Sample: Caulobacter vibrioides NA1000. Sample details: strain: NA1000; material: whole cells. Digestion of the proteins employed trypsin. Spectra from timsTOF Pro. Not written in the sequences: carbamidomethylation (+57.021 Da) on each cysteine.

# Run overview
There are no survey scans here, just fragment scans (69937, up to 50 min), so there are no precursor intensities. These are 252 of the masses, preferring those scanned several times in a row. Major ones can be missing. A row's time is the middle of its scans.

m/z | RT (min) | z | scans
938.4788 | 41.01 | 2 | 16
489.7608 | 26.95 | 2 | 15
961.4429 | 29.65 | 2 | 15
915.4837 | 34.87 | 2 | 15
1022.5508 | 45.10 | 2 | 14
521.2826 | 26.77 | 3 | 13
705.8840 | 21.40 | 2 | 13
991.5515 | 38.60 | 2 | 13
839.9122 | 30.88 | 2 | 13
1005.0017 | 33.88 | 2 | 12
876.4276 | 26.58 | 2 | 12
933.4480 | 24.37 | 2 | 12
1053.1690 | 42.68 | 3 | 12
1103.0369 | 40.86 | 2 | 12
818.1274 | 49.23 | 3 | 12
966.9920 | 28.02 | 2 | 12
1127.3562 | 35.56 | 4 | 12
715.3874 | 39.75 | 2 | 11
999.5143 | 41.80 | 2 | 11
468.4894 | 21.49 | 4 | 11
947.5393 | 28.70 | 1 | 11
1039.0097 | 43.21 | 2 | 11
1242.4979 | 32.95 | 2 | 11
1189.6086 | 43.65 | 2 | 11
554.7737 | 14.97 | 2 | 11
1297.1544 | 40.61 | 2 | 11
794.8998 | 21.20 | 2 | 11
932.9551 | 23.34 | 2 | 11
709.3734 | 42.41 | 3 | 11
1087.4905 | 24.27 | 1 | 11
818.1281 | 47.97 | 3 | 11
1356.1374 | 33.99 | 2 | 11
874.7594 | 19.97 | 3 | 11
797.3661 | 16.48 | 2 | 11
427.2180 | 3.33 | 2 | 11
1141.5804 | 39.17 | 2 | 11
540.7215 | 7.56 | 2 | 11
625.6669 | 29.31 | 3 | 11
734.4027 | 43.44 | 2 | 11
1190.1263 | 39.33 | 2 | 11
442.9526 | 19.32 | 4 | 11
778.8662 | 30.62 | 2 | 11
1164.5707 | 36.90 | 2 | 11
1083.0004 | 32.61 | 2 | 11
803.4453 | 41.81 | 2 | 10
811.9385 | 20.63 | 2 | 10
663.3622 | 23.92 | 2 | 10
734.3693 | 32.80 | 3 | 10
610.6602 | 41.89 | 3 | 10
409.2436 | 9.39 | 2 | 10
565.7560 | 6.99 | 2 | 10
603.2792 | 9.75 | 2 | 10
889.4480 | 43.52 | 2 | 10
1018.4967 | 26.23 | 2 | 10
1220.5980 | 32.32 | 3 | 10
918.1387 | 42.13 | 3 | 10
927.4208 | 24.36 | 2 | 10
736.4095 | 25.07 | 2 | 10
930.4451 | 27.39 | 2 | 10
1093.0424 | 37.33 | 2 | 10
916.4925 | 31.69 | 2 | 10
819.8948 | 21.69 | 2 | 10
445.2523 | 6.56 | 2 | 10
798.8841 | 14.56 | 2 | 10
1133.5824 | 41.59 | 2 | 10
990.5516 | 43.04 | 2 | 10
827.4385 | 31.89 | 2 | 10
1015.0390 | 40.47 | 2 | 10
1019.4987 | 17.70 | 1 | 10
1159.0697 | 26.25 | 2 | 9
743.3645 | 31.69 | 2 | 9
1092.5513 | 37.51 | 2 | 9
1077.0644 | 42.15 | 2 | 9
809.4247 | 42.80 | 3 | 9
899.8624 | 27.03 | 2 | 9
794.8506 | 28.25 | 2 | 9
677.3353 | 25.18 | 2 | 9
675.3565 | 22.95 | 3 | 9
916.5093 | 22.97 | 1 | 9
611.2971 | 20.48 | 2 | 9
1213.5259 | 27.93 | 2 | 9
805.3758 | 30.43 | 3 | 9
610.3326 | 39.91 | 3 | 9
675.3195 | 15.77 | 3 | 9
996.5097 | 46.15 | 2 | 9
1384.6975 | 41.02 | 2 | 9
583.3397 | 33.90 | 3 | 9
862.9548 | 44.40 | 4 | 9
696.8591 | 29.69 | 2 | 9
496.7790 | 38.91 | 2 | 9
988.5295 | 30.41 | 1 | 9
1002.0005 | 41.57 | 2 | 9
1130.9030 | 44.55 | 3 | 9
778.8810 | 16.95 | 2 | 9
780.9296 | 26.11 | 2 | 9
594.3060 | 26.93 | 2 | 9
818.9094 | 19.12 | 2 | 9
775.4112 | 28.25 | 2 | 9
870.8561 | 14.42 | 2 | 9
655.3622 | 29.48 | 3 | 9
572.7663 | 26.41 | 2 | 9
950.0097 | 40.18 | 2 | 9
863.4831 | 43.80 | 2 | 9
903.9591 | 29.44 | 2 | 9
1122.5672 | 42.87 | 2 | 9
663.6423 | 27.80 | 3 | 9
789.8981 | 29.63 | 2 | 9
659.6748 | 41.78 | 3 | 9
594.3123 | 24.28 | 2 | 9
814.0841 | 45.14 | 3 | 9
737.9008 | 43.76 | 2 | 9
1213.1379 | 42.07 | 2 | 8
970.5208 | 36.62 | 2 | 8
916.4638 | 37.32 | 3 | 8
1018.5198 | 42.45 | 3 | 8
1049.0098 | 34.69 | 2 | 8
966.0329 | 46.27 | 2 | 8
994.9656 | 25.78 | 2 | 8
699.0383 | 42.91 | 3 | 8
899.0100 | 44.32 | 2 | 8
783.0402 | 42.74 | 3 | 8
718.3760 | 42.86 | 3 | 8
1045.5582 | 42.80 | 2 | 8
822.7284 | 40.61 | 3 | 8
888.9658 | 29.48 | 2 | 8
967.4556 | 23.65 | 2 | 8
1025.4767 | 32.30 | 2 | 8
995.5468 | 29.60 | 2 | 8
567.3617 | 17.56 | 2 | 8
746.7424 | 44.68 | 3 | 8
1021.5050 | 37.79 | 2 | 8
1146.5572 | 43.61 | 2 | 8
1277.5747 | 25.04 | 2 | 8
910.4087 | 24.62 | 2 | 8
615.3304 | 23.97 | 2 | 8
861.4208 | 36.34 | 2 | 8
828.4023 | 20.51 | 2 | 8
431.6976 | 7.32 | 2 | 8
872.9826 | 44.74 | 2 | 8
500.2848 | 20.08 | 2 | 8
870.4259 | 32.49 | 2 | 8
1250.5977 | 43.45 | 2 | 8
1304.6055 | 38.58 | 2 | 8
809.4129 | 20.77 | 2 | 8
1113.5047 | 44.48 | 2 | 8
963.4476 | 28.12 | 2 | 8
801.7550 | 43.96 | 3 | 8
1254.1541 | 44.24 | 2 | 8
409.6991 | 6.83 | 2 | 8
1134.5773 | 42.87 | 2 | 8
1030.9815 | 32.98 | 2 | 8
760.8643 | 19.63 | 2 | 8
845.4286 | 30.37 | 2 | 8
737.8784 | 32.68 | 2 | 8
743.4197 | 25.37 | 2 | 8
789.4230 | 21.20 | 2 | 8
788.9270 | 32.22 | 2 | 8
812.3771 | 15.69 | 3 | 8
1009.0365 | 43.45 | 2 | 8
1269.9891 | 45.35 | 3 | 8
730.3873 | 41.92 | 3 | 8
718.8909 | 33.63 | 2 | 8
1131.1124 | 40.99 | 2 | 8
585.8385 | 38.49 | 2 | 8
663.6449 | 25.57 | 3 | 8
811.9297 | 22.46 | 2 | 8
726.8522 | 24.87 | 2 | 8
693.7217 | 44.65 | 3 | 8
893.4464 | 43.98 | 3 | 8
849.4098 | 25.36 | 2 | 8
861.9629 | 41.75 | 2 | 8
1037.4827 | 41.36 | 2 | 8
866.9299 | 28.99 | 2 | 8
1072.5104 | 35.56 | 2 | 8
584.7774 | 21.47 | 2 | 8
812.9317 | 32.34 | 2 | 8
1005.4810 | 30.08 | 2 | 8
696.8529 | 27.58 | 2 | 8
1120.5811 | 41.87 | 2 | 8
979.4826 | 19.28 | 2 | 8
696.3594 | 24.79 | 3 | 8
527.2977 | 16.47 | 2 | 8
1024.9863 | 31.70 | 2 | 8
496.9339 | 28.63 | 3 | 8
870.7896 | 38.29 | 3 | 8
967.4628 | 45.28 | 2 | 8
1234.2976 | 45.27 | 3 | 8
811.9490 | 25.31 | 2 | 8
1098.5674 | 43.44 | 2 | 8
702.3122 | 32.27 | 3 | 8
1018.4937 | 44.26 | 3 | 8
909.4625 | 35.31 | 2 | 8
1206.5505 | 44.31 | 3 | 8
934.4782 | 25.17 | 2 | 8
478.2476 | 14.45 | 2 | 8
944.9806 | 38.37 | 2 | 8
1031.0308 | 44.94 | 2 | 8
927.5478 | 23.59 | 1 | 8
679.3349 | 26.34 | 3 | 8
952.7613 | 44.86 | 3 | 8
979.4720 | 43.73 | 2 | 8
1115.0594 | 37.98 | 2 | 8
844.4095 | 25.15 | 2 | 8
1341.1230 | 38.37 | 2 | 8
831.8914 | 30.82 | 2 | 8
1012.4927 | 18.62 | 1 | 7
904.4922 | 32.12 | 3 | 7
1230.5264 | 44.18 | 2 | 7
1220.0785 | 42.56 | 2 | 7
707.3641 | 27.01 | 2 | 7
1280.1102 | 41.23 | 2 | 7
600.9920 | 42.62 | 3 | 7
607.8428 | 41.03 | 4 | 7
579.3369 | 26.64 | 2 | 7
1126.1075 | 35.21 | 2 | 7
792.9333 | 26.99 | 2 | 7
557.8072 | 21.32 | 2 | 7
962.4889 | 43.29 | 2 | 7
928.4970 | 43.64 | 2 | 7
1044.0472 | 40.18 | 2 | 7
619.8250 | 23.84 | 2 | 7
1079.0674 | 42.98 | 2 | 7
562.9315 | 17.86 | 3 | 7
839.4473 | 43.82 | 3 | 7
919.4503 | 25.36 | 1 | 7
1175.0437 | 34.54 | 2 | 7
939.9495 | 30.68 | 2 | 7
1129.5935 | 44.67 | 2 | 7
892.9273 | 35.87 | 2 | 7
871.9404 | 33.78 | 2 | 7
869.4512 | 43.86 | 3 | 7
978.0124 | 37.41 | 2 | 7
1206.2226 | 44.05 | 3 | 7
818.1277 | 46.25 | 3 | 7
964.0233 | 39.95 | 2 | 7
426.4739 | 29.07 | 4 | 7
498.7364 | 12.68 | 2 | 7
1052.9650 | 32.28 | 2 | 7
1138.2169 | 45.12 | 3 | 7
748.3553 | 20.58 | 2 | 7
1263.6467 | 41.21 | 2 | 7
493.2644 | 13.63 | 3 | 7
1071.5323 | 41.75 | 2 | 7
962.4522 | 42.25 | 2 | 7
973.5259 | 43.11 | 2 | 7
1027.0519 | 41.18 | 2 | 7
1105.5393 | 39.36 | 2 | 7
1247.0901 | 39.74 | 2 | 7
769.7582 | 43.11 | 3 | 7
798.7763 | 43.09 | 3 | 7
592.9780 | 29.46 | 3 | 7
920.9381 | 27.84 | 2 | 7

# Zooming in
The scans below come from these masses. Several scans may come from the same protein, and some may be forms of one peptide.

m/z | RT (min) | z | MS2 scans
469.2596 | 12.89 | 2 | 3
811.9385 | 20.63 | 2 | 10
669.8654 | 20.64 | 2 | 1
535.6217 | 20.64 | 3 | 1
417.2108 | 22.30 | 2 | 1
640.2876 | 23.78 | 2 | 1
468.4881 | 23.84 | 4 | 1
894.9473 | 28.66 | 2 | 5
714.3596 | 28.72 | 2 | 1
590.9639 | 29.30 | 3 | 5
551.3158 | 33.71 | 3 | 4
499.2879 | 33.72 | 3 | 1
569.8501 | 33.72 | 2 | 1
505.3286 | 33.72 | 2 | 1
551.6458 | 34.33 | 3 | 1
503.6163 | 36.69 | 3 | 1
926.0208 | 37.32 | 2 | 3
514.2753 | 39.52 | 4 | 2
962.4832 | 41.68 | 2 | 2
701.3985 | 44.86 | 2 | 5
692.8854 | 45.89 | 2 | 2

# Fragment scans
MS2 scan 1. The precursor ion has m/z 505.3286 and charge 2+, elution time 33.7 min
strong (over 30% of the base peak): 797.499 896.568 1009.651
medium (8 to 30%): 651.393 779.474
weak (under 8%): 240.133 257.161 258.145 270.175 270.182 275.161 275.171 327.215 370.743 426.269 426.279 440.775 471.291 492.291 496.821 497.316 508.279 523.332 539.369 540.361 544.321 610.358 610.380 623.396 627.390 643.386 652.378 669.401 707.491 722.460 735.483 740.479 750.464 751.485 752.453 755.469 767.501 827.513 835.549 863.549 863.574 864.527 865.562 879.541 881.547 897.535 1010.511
Call: IVGIRPVQK
Match confidence: near certain, 99%
Source protein: Elongation factor Tu (tufA, Q99QM0)
Interpreted peaks: {"y(2)": 275.17, "y(4)": 471.29, "y(5)": 627.39, "y(6)": 740.48, "y(6)++": 370.74, "y(7)": 797.50, "y(8)": 896.57, "b(3)": 270.18, "b(5)": 539.37, "b(7)": 735.48, "b(8)": 863.55, "y(2)-H2O": 257.16, "y(2)-NH3": 258.15, "y(5)-NH3": 610.36, "y(8)-NH3": 879.54, "a(7)": 707.49, "a(8)": 835.55, "parent-NH3++": 496.82, "parent": 1009.65, "int. GIR": 327.22}

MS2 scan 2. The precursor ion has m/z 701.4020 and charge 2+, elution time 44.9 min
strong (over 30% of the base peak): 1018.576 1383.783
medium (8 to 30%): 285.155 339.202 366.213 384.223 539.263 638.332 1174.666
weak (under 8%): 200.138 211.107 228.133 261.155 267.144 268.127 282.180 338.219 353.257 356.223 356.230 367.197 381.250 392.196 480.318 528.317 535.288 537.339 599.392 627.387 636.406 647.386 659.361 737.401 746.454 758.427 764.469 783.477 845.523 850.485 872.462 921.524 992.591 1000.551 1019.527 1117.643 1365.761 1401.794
Call: QVGVPALVVFMNK
Match confidence: near certain, 99%
Source protein: Elongation factor Tu (tufA, Q99QM0)
Interpreted peaks: {"y(2)": 261.16, "y(3)": 392.20, "y(4)": 539.26, "y(5)": 638.33, "y(6)": 737.40, "y(7)": 850.49, "y(8)": 921.52, "y(9)": 1018.58, "y(10)": 1117.64, "y(11)": 1174.67, "b(2)": 228.13, "b(3)": 285.16, "b(4)": 384.22, "b(8)": 764.47, "b(2)-NH3": 211.11, "b(3)-H2O": 267.14, "b(3)-NH3": 268.13, "b(4)-H2O": 366.21, "b(4)-NH3": 367.20, "b(6)-NH3": 535.29, "b(7)-H2O": 647.39, "b(8)-H2O": 746.45, "b(9)-H2O": 845.52, "b(10)-H2O": 992.59, "a(2)": 200.14, "a(4)": 356.23, "parent": 1401.79, "int. PAL": 282.18, "int. VPAL": 381.25, "int. PALVV": 480.32, "int. PALVVF": 627.39}

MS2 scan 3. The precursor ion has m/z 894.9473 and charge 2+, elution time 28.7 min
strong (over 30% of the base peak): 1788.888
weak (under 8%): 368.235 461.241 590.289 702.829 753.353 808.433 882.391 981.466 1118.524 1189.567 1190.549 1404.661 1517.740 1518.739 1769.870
Call: GITINTAHVEYETANR
Match confidence: near certain, 99%
Source protein: Elongation factor Tu (tufA, Q99QM0)
Interpreted peaks: {"y(5)": 590.29, "y(6)": 753.35, "y(7)": 882.39, "y(8)": 981.47, "y(9)": 1118.52, "y(10)": 1189.57, "y(12)": 1404.66, "y(12)++": 702.83, "y(13)": 1517.74, "b(8)": 808.43, "parent": 1788.89, "y(13) isotope": 1518.74}

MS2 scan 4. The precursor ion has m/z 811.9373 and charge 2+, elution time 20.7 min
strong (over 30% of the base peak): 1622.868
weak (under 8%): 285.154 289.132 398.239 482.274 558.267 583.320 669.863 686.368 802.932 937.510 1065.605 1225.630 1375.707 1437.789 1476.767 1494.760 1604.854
Call: GQVLCKPGSITPHTK
Match confidence: near certain, 99%
Source protein: Elongation factor Tu (tufA, Q99QM0)
Interpreted peaks: {"y(4)": 482.27, "y(5)": 583.32, "y(9)": 937.51, "y(10)": 1065.61, "y(11)": 1225.63, "y(12)++": 669.86, "y(13)": 1437.79, "b(3)": 285.15, "b(4)": 398.24, "b(5)": 558.27, "b(6)": 686.37, "b(13)": 1375.71, "b(14)": 1476.77, "parent-H2O++": 802.93, "parent": 1622.87}

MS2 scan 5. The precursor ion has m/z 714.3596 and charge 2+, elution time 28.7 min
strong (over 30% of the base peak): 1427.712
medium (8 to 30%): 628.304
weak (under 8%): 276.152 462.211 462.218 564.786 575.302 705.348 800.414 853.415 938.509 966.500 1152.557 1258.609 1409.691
Call: AVEGRDPQIGEEK
Match confidence: very likely, 90%
Source protein: Elongation factor Tu (tufA, Q99QM0)
Interpreted peaks: {"y(2)": 276.15, "y(4)": 462.22, "y(5)": 575.30, "y(7)": 800.41, "y(10)++": 564.79, "b(6)": 628.30, "b(8)": 853.42, "b(9)": 966.50, "b(11)": 1152.56, "a(9)": 938.51, "parent-H2O++": 705.35, "parent": 1427.71}

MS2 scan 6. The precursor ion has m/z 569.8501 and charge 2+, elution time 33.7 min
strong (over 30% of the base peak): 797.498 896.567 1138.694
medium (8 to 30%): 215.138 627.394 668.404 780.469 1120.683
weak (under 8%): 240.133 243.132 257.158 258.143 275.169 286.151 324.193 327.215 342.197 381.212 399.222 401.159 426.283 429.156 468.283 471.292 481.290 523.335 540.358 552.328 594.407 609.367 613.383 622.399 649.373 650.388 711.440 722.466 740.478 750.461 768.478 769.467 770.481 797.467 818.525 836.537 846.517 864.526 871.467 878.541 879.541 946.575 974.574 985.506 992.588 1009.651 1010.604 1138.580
Against scan 1, this peptide measures about 129.04 Da heavier. Recurring here: scan 1's y(2), y(4), y(5), y(6), y(7) and y(8). Moved by the same mass: scan 1's b(3) to 399.22 (b(4) here), b(5) to 668.40 (b(6) here), b(7) to 864.53 (b(8) here), b(8) to 992.59 (b(9) here).
Call: EIVGIRPVQK
Match confidence: near certain, 99%
Source protein: Elongation factor Tu (tufA, Q99QM0)
Interpreted peaks: {"y(2)": 275.17, "y(4)": 471.29, "y(5)": 627.39, "y(6)": 740.48, "y(7)": 797.50, "y(8)": 896.57, "y(9)": 1009.65, "b(2)": 243.13, "b(3)": 342.20, "b(4)": 399.22, "b(6)": 668.40, "b(8)": 864.53, "b(9)": 992.59, "y(2)-H2O": 257.16, "y(2)-NH3": 258.14, "y(7)-NH3": 780.47, "y(8)-NH3": 879.54, "b(3)-H2O": 324.19, "b(4)-H2O": 381.21, "b(6)-H2O": 650.39, "b(8)-H2O": 846.52, "b(9)-H2O": 974.57, "a(2)": 215.14, "a(8)": 836.54, "parent": 1138.69, "int. GIR": 327.22, "int. VGIR": 426.28, "int. RPVQ": 481.29}

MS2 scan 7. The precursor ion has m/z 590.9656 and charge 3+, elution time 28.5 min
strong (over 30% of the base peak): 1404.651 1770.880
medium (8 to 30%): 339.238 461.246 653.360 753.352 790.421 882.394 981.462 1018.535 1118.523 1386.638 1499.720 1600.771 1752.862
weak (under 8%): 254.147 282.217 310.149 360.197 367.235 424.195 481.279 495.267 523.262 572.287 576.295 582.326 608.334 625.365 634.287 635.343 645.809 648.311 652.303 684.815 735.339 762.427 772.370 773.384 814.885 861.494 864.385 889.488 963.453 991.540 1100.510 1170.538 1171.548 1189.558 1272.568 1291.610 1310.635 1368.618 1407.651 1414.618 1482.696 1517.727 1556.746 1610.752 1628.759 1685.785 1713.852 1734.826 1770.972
Relative to scan 3, the neutral mass is about 18.01 Da lighter. The peaks in common include that scan's y(6), y(7), y(8), y(9), y(10), y(12) and y(13). Shifted by that mass: scan 3's b(8) to 790.42.
Call: GIT(-h2o)INTAHVEYETANR
Match confidence: likely, 75%
Close rivals: GITINT(-h2o)AHVEYETANR [long shot, 5%]
Positional isomers that this scan does not fully resolve.
Source protein: Elongation factor Tu (tufA, Q99QM0), if the peptide is right
Interpreted peaks for the leading candidate: {"y(3)": 360.20, "y(4)": 461.25, "y(6)": 753.35, "y(7)": 882.39, "y(8)": 981.46, "y(9)": 1118.52, "y(10)": 1189.56, "y(11)++": 645.81, "y(12)": 1404.65, "y(13)": 1517.73, "y(14)": 1600.77, "y(15)": 1713.85, "b(3)": 254.15, "b(4)": 367.24, "b(5)": 481.28, "b(6)": 582.33, "b(7)": 653.36, "b(8)": 790.42, "b(9)": 889.49, "b(10)": 1018.54, "b(12)": 1310.64, "y(6)-H2O": 735.34, "y(7)-H2O": 864.39, "y(8)-H2O": 963.45, "y(9)-H2O": 1100.51, "y(10)-H2O": 1171.55, "y(12)-H2O": 1386.64, "y(13)-H2O": 1499.72, "a(4)": 339.24, "a(7)": 625.37, "a(8)": 762.43, "a(9)": 861.49, "parent": 1770.88, "int. TAH": 310.15, "int. NTAH": 424.20}

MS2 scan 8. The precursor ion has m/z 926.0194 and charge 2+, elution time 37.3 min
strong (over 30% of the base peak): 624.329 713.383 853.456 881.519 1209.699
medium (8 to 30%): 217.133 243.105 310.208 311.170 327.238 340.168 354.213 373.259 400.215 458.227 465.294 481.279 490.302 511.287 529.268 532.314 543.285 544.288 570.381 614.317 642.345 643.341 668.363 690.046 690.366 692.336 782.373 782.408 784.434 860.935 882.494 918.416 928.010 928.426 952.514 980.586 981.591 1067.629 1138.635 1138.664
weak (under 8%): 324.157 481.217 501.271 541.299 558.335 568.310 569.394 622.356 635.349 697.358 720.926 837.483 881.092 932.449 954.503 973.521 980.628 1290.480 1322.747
Call: AVASAELAASVPTNPVVVR
Match confidence: very likely, 90%
Source protein: Rrf2 family protein (CCNA_00131, A0A0H3C5A0)
Interpreted peaks: {"y(3)": 373.26, "y(8)": 881.52, "y(9)": 980.59, "y(10)": 1067.63, "y(11)": 1138.66, "y(12)": 1209.70, "b(5)": 400.22, "b(6)": 529.27, "b(7)": 642.35, "b(8)": 713.38, "b(9)": 784.43, "b(4)-H2O": 311.17, "b(7)-H2O": 624.33, "b(10)-H2O": 853.46, "b(11)-H2O": 952.51, "a(6)": 501.27, "y(9) isotope": 981.59}

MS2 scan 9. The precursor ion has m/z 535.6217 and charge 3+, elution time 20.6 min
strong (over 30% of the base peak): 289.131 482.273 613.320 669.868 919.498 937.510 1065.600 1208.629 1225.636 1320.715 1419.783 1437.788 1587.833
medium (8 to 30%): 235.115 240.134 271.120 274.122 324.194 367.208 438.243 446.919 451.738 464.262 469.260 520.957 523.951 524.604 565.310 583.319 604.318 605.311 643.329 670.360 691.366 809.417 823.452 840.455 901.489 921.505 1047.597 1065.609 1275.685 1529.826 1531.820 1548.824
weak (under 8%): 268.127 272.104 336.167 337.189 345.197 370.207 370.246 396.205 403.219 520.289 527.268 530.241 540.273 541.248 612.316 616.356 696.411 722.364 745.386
Call: unassigned

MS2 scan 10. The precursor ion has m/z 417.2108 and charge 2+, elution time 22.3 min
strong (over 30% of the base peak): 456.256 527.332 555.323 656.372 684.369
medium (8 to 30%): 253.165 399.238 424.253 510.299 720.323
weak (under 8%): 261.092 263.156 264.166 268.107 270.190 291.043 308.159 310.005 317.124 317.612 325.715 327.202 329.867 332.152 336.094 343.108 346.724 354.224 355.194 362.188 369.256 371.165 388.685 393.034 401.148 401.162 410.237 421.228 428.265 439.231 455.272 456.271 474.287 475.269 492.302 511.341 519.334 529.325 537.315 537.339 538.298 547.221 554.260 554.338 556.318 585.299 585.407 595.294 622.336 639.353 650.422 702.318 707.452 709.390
Call: LREGVEM
Match confidence: near certain, 99%
Source protein: Elongation factor Tu (tufA, Q99QM0)
Interpreted peaks: {"y(6)": 720.32, "b(2)": 270.19, "b(3)": 399.24, "b(4)": 456.26, "b(5)": 555.32, "b(6)": 684.37, "y(2)-H2O": 261.09, "y(6)-H2O": 702.32, "b(2)-NH3": 253.17, "b(4)-NH3": 439.23, "b(5)-H2O": 537.32, "b(5)-NH3": 538.30, "a(5)": 527.33, "a(6)": 656.37}

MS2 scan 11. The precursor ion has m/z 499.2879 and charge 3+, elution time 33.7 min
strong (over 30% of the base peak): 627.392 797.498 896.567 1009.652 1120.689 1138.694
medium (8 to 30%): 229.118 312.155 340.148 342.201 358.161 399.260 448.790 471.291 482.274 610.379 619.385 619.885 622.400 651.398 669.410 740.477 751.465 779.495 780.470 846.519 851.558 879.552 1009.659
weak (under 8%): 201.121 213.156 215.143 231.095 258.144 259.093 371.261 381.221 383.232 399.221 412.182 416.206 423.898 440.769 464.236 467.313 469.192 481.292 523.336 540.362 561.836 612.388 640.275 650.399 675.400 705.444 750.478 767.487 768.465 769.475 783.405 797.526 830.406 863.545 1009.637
Compared with scan 6, this peptide measures about 357.16 Da heavier. Shared peaks include scan 6's y(4), y(5), y(6), y(7), y(8) and y(9).
Call: EEVEIVGIRPVQK
Match confidence: near certain, 99%
Source protein: Elongation factor Tu (tufA, Q99QM0)
Interpreted peaks: {"y(4)": 471.29, "y(5)": 627.39, "y(6)": 740.48, "y(7)": 797.50, "y(8)": 896.57, "y(8)++": 448.79, "y(9)": 1009.65, "y(10)": 1138.69, "y(11)++": 619.39, "b(2)": 259.09, "b(3)": 358.16, "y(2)-NH3": 258.14, "y(7)-NH3": 780.47, "y(10)-H2O": 1120.69, "b(3)-H2O": 340.15, "b(4)-H2O": 469.19, "a(2)": 231.10, "int. EV-CO": 201.12, "int. EV": 229.12, "int. VEI": 342.20, "int. EIVG": 399.22, "int. RPVQ": 481.29, "y(11)++ isotope": 619.89}

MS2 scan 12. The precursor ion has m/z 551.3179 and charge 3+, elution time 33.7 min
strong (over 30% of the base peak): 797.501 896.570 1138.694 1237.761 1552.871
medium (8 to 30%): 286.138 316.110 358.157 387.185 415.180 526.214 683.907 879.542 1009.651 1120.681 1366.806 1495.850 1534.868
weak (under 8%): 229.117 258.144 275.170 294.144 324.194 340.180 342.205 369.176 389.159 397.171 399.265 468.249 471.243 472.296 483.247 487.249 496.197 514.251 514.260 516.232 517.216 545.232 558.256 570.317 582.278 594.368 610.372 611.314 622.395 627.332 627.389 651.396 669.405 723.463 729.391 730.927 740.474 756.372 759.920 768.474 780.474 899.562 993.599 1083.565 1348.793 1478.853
Compared with scan 11, this peptide measures about 156.09 Da heavier. Shared peaks include scan 11's y(5), y(6), y(7), y(8), y(9) and y(10). Moved by the same mass: that scan's b(2) to 415.18 (b(4) here), b(3) to 514.25 (b(5) here).
Call: VGEEVEIVGIRPVQK
Match confidence: near certain, 99%
Source protein: Elongation factor Tu (tufA, Q99QM0)
Interpreted peaks: {"y(2)": 275.17, "y(5)": 627.39, "y(6)": 740.47, "y(7)": 797.50, "y(8)": 896.57, "y(9)": 1009.65, "y(10)": 1138.69, "y(11)": 1237.76, "y(12)": 1366.81, "y(12)++": 683.91, "y(13)": 1495.85, "y(14)": 1552.87, "b(3)": 286.14, "b(4)": 415.18, "b(5)": 514.25, "b(7)": 756.37, "y(5)-NH3": 610.37, "y(7)-NH3": 780.47, "y(8)-NH3": 879.54, "y(10)-H2O": 1120.68, "y(12)-H2O": 1348.79, "y(14)-H2O": 1534.87, "b(4)-H2O": 397.17, "a(3)": 258.14, "a(4)": 387.19, "int. EV": 229.12, "int. VEI-H2O": 324.19, "int. VEI": 342.21, "int. EVEI": 471.24}

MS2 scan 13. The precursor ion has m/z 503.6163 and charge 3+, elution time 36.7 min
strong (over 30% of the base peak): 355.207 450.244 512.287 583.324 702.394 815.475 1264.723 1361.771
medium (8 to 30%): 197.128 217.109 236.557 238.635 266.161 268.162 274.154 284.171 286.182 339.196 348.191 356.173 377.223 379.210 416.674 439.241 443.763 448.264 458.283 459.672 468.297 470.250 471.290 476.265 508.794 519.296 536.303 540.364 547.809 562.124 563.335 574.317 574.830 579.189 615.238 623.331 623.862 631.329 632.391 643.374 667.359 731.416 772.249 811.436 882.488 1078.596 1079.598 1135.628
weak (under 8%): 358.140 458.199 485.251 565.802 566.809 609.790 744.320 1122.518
Call: FPVAAHALAYLAHK
Match confidence: near certain, 99%
Source protein: Rrf2 family protein (CCNA_00131, A0A0H3C5A0)
Interpreted peaks: {"y(2)": 284.17, "y(3)": 355.21, "y(4)": 468.30, "y(6)": 702.39, "y(7)": 815.48, "y(8)++": 443.76, "y(9)++": 512.29, "y(10)++": 547.81, "y(11)++": 583.32, "y(12)": 1264.72, "y(13)": 1361.77, "b(6)": 623.33, "y(2)-H2O": 266.16, "int. PV": 197.13, "int. LAY": 348.19, "int. VAAH": 379.21, "int. PVAAH": 476.27, "int. YLAH": 485.25}

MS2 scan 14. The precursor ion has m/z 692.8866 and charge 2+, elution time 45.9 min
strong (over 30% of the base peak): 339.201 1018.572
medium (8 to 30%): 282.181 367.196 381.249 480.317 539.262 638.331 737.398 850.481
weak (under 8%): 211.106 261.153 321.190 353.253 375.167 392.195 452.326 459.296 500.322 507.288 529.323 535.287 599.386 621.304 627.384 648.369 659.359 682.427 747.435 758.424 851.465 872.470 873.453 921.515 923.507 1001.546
Compared with scan 2, the neutral mass is about 17.03 Da lighter. Shared peaks include that scan's y(2), y(3), y(4), y(5), y(6), y(7), y(8) and y(9). Shifted by that mass: that scan's b(2) to 211.11, b(4) to 367.20, b(8) to 747.44.
Call: (pyro)-QVGVPALVVFMNK
Match confidence: near certain, 99%
Source protein: Elongation factor Tu (tufA, Q99QM0)
Interpreted peaks: {"y(2)": 261.15, "y(3)": 392.20, "y(4)": 539.26, "y(5)": 638.33, "y(6)": 737.40, "y(7)": 850.48, "y(8)": 921.52, "y(9)": 1018.57, "b(2)": 211.11, "b(4)": 367.20, "b(6)": 535.29, "b(7)": 648.37, "b(8)": 747.44, "y(3)-NH3": 375.17, "y(5)-NH3": 621.30, "y(9)-NH3": 1001.55, "a(4)": 339.20, "a(6)": 507.29, "int. PAL": 282.18, "int. VPAL": 381.25, "int. LVVF": 459.30, "int. PALVV": 480.32, "int. PALVVF": 627.38}

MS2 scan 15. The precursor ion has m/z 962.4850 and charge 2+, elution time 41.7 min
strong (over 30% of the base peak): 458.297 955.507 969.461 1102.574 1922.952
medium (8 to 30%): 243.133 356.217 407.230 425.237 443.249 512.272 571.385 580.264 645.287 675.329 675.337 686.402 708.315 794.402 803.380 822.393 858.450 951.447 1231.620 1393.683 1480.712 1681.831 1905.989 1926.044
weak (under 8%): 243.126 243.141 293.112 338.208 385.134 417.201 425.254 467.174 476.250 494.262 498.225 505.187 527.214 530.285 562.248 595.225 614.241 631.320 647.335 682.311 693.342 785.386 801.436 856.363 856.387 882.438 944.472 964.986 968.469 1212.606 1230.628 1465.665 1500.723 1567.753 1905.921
Call: ELLSSYQFPGDDIPITK isolated at M+1
Match confidence: very likely, 85%
Source protein: Elongation factor Tu (tufA, Q99QM0)
Interpreted peaks: {"y(4)": 458.30, "y(5)": 571.39, "y(6)": 686.40, "y(7)": 801.44, "y(8)": 858.45, "y(9)": 955.51, "y(10)": 1102.57, "y(11)": 1230.63, "y(12)": 1393.68, "y(13)": 1480.71, "y(14)": 1567.75, "b(2)": 243.13, "b(3)": 356.22, "b(4)": 443.25, "b(5)": 530.29, "b(6)": 693.34, "b(8)": 968.47, "b(13)": 1465.67, "y(11)-H2O": 1212.61, "b(3)-H2O": 338.21, "b(4)-H2O": 425.24, "b(5)-H2O": 512.27, "b(6)-H2O": 675.34, "b(7)-H2O": 803.38, "b(8)-NH3": 951.45, "int. PGDD": 385.13}

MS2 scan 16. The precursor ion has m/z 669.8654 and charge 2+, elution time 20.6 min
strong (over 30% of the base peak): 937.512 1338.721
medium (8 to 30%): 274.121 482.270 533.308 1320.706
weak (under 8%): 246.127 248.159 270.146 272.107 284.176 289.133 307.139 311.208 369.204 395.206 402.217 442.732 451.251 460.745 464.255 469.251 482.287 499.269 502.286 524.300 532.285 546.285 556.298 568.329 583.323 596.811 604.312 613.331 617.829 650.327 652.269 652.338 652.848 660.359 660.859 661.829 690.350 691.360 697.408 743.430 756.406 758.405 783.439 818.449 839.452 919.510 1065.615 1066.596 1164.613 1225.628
Relative to scan 4, the neutral mass is about 284.14 Da lighter. The peaks in common include scan 4's y(4), y(5), y(9), y(10) and y(11). Moved by the same mass: scan 4's b(5) to 274.12 (b(2) here), b(6) to 402.22 (b(3) here).
Call: LCKPGSITPHTK
Match confidence: near certain, 99%
Source protein: Elongation factor Tu (tufA, Q99QM0)
Interpreted peaks: {"y(2)": 248.16, "y(4)": 482.27, "y(5)": 583.32, "y(7)": 783.44, "y(9)": 937.51, "y(9)++": 469.25, "y(10)": 1065.62, "y(10)++": 533.31, "y(11)": 1225.63, "y(11)++": 613.33, "b(2)": 274.12, "b(3)": 402.22, "b(4)": 499.27, "b(5)": 556.30, "b(7)": 756.41, "b(10)++": 546.29, "b(11)++": 596.81, "y(4)-H2O": 464.26, "y(9)-H2O": 919.51, "y(9)-NH3++": 460.75, "y(10)-H2O++": 524.30, "y(11)-H2O++": 604.31, "b(8)-H2O": 839.45, "a(2)": 246.13, "parent-H2O++": 660.86, "parent": 1338.72, "int. CK": 289.13}

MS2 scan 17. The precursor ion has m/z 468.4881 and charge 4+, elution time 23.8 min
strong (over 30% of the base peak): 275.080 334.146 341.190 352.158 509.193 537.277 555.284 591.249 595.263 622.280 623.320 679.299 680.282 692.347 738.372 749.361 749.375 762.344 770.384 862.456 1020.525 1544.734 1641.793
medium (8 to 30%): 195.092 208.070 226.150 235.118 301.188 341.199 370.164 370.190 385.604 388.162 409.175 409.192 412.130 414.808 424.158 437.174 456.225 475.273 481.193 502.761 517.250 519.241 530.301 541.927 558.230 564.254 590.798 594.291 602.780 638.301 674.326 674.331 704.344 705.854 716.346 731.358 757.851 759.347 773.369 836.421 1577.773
Call: TKPHCNIGTIGHVDHGK
Match confidence: near certain, 99%
Source protein: Elongation factor Tu (tufA, Q99QM0)
Interpreted peaks: {"y(3)": 341.19, "y(4)": 456.23, "y(5)": 555.28, "y(6)": 692.35, "y(7)": 749.38, "y(8)": 862.46, "y(10)": 1020.53, "y(13)++": 704.34, "y(14)": 1544.73, "y(15)": 1641.79, "y(5)-H2O": 537.28, "y(6)-H2O": 674.33, "y(7)-H2O": 731.36, "int. CNI": 388.16, "int. PHCN": 509.19, "int. PHCNI": 622.28, "int. PHCNIG": 679.30}

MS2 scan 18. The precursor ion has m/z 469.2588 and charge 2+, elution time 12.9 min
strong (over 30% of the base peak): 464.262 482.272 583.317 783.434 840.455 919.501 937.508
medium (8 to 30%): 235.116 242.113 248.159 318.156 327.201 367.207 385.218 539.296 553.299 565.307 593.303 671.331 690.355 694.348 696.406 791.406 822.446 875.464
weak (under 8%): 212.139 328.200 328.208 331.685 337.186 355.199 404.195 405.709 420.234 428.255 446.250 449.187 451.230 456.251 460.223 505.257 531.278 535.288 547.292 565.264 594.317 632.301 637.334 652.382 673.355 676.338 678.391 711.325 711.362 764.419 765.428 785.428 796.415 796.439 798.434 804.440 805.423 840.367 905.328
Compared with scan 16, the neutral mass is about 401.21 Da lighter. The peaks in common include that scan's y(2), y(4), y(5) and y(7). Shifted by that mass: that scan's b(7) to 355.20 (b(4) here).
Call: PGSITPHTK
Match confidence: near certain, 99%
Source protein: Elongation factor Tu (tufA, Q99QM0)
Interpreted peaks: {"y(2)": 248.16, "y(3)": 385.22, "y(4)": 482.27, "y(5)": 583.32, "y(6)": 696.41, "y(7)": 783.43, "y(8)": 840.46, "b(3)": 242.11, "b(4)": 355.20, "b(5)": 456.25, "b(6)": 553.30, "b(7)": 690.36, "b(8)": 791.41, "y(3)-H2O": 367.21, "y(4)-H2O": 464.26, "y(5)-H2O": 565.31, "y(6)-H2O": 678.39, "y(7)-H2O": 765.43, "y(8)-H2O": 822.45, "b(4)-H2O": 337.19, "b(6)-H2O": 535.29, "a(4)": 327.20, "parent": 937.51}

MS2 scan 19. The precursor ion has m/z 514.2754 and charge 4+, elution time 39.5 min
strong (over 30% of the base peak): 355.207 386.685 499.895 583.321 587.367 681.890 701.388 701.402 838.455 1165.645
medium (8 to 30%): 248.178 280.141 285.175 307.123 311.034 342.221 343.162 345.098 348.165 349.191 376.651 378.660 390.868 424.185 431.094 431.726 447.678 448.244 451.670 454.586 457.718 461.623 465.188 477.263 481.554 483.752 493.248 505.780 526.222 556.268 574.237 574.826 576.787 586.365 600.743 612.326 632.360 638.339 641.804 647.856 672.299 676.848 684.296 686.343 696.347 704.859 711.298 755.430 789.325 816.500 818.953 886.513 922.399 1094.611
Call: SDSQKFPVAAHALAYLAHK
Match confidence: very likely, 90%
Source protein: Rrf2 family protein (CCNA_00131, A0A0H3C5A0)
Interpreted peaks: {"y(3)": 355.21, "y(8)": 886.51, "y(10)": 1094.61, "y(11)": 1165.65, "y(11)++": 583.32, "y(13)+++": 454.59, "b(13)++": 676.85, "b(7)-H2O++": 386.69}

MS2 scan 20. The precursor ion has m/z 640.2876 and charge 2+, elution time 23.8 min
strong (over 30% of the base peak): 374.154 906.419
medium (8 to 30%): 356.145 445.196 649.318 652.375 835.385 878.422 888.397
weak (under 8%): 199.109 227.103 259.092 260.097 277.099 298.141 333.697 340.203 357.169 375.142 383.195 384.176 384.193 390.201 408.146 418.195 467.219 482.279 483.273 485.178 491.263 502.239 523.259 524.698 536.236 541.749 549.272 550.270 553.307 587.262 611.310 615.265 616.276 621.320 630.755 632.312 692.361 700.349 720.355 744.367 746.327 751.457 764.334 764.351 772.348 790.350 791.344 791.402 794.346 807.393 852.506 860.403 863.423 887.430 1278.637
Call: KYDEIDAAPEE
Match confidence: near certain, 99%
Source protein: Elongation factor Tu (tufA, Q99QM0)
Interpreted peaks: {"y(2)": 277.10, "y(3)": 374.15, "y(4)": 445.20, "b(4)": 536.24, "b(5)": 649.32, "b(6)": 764.35, "b(7)": 835.39, "b(7)++": 418.20, "b(8)": 906.42, "b(9)++": 502.24, "y(2)-H2O": 259.09, "y(3)-H2O": 356.15, "b(6)-H2O": 746.33, "b(8)-H2O": 888.40, "a(5)": 621.32, "a(7)": 807.39, "a(8)": 878.42, "int. PE-CO": 199.11, "int. PE": 227.10, "int. APE": 298.14}

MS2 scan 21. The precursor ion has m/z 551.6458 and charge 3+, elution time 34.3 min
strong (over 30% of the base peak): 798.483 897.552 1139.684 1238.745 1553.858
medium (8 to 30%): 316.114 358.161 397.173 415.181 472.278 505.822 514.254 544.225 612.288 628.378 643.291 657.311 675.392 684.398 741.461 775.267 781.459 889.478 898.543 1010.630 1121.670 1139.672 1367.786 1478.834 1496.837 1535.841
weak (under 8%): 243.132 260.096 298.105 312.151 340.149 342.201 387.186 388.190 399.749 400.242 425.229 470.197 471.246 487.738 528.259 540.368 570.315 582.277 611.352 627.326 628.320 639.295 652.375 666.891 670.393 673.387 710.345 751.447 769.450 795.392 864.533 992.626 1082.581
Relative to scan 12, the neutral mass is about 0.98 Da heavier. Recurring here: scan 12's b(4) and b(5). Shifted by that mass: scan 12's y(5) to 628.38, y(6) to 741.46, y(7) to 798.48, y(8) to 897.55, y(9) to 1010.63.
Call: VGEEVEIVGIRPVQ(deam)K
Match confidence: very likely, 95%
Source protein: Elongation factor Tu (tufA, Q99QM0)
Interpreted peaks: {"y(4)": 472.28, "y(5)": 628.38, "y(6)": 741.46, "y(7)": 798.48, "y(7)++": 399.75, "y(8)": 897.55, "y(9)": 1010.63, "y(9)++": 505.82, "y(10)": 1139.68, "y(11)": 1238.75, "y(12)": 1367.79, "y(12)++": 684.40, "y(13)": 1496.84, "y(14)": 1553.86, "b(4)": 415.18, "b(5)": 514.25, "b(6)": 643.29, "y(5)-NH3": 611.35, "y(7)-NH3": 781.46, "y(10)-H2O": 1121.67, "y(12)-H2O++": 675.39, "y(13)-H2O": 1478.83, "y(14)-H2O": 1535.84, "b(4)-H2O": 397.17, "a(4)": 387.19, "int. EI": 243.13, "int. GEE-H2O": 298.11, "int. GEE": 316.11, "int. EEV-H2O": 340.15, "int. VEI": 342.20, "int. EEV": 358.16, "int. EVEI": 471.25}

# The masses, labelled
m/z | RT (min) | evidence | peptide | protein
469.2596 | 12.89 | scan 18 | PGSITPHTK | tufA
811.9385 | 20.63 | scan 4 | GQVLCKPGSITPHTK | tufA
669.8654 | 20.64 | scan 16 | LCKPGSITPHTK | tufA
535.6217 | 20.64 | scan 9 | unassigned | -
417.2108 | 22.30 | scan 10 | LREGVEM | tufA
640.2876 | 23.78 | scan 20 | KYDEIDAAPEE | tufA
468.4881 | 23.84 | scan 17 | TKPHCNIGTIGHVDHGK | tufA
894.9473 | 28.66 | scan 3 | GITINTAHVEYETANR | tufA
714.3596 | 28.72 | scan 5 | AVEGRDPQIGEEK | tufA
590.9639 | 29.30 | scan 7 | GIT(-h2o)INTAHVEYETANR (uncertain) | tufA, if the peptide is right
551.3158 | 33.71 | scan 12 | VGEEVEIVGIRPVQK | tufA
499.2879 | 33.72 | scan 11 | EEVEIVGIRPVQK | tufA
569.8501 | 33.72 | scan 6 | EIVGIRPVQK | tufA
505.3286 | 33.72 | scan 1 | IVGIRPVQK | tufA
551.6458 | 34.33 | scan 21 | VGEEVEIVGIRPVQ(deam)K | tufA
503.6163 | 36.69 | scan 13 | FPVAAHALAYLAHK | Rrf2 family protein (A0A0H3C5A0)
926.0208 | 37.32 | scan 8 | AVASAELAASVPTNPVVVR | Rrf2 family protein (A0A0H3C5A0)
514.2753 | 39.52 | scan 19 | SDSQKFPVAAHALAYLAHK | Rrf2 family protein (A0A0H3C5A0)
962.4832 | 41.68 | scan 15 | ELLSSYQFPGDDIPITK isolated at M+1 | tufA
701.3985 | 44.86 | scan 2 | QVGVPALVVFMNK | tufA
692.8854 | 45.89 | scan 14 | (pyro)-QVGVPALVVFMNK | tufA

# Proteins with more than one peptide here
- Scans 1, 2, 3, 4, 5, 6, 10, 11, 12, 14, 15, 16, 17, 18, 20 and 21: 14 peptides of Elongation factor Tu (tufA, Q99QM0). These scans cover residues 9-25, 46-56, 60-75, 125-137, 156-172, 178-190, 241-255, 292-306 and 346-352 of its 396 residues. Scan 7 may belong here too.
- Scans 8, 13 and 19: 3 peptides of Rrf2 family protein (CCNA_00131, A0A0H3C5A0). These scans cover residues 2-20 and 28-46 of its 140 residues.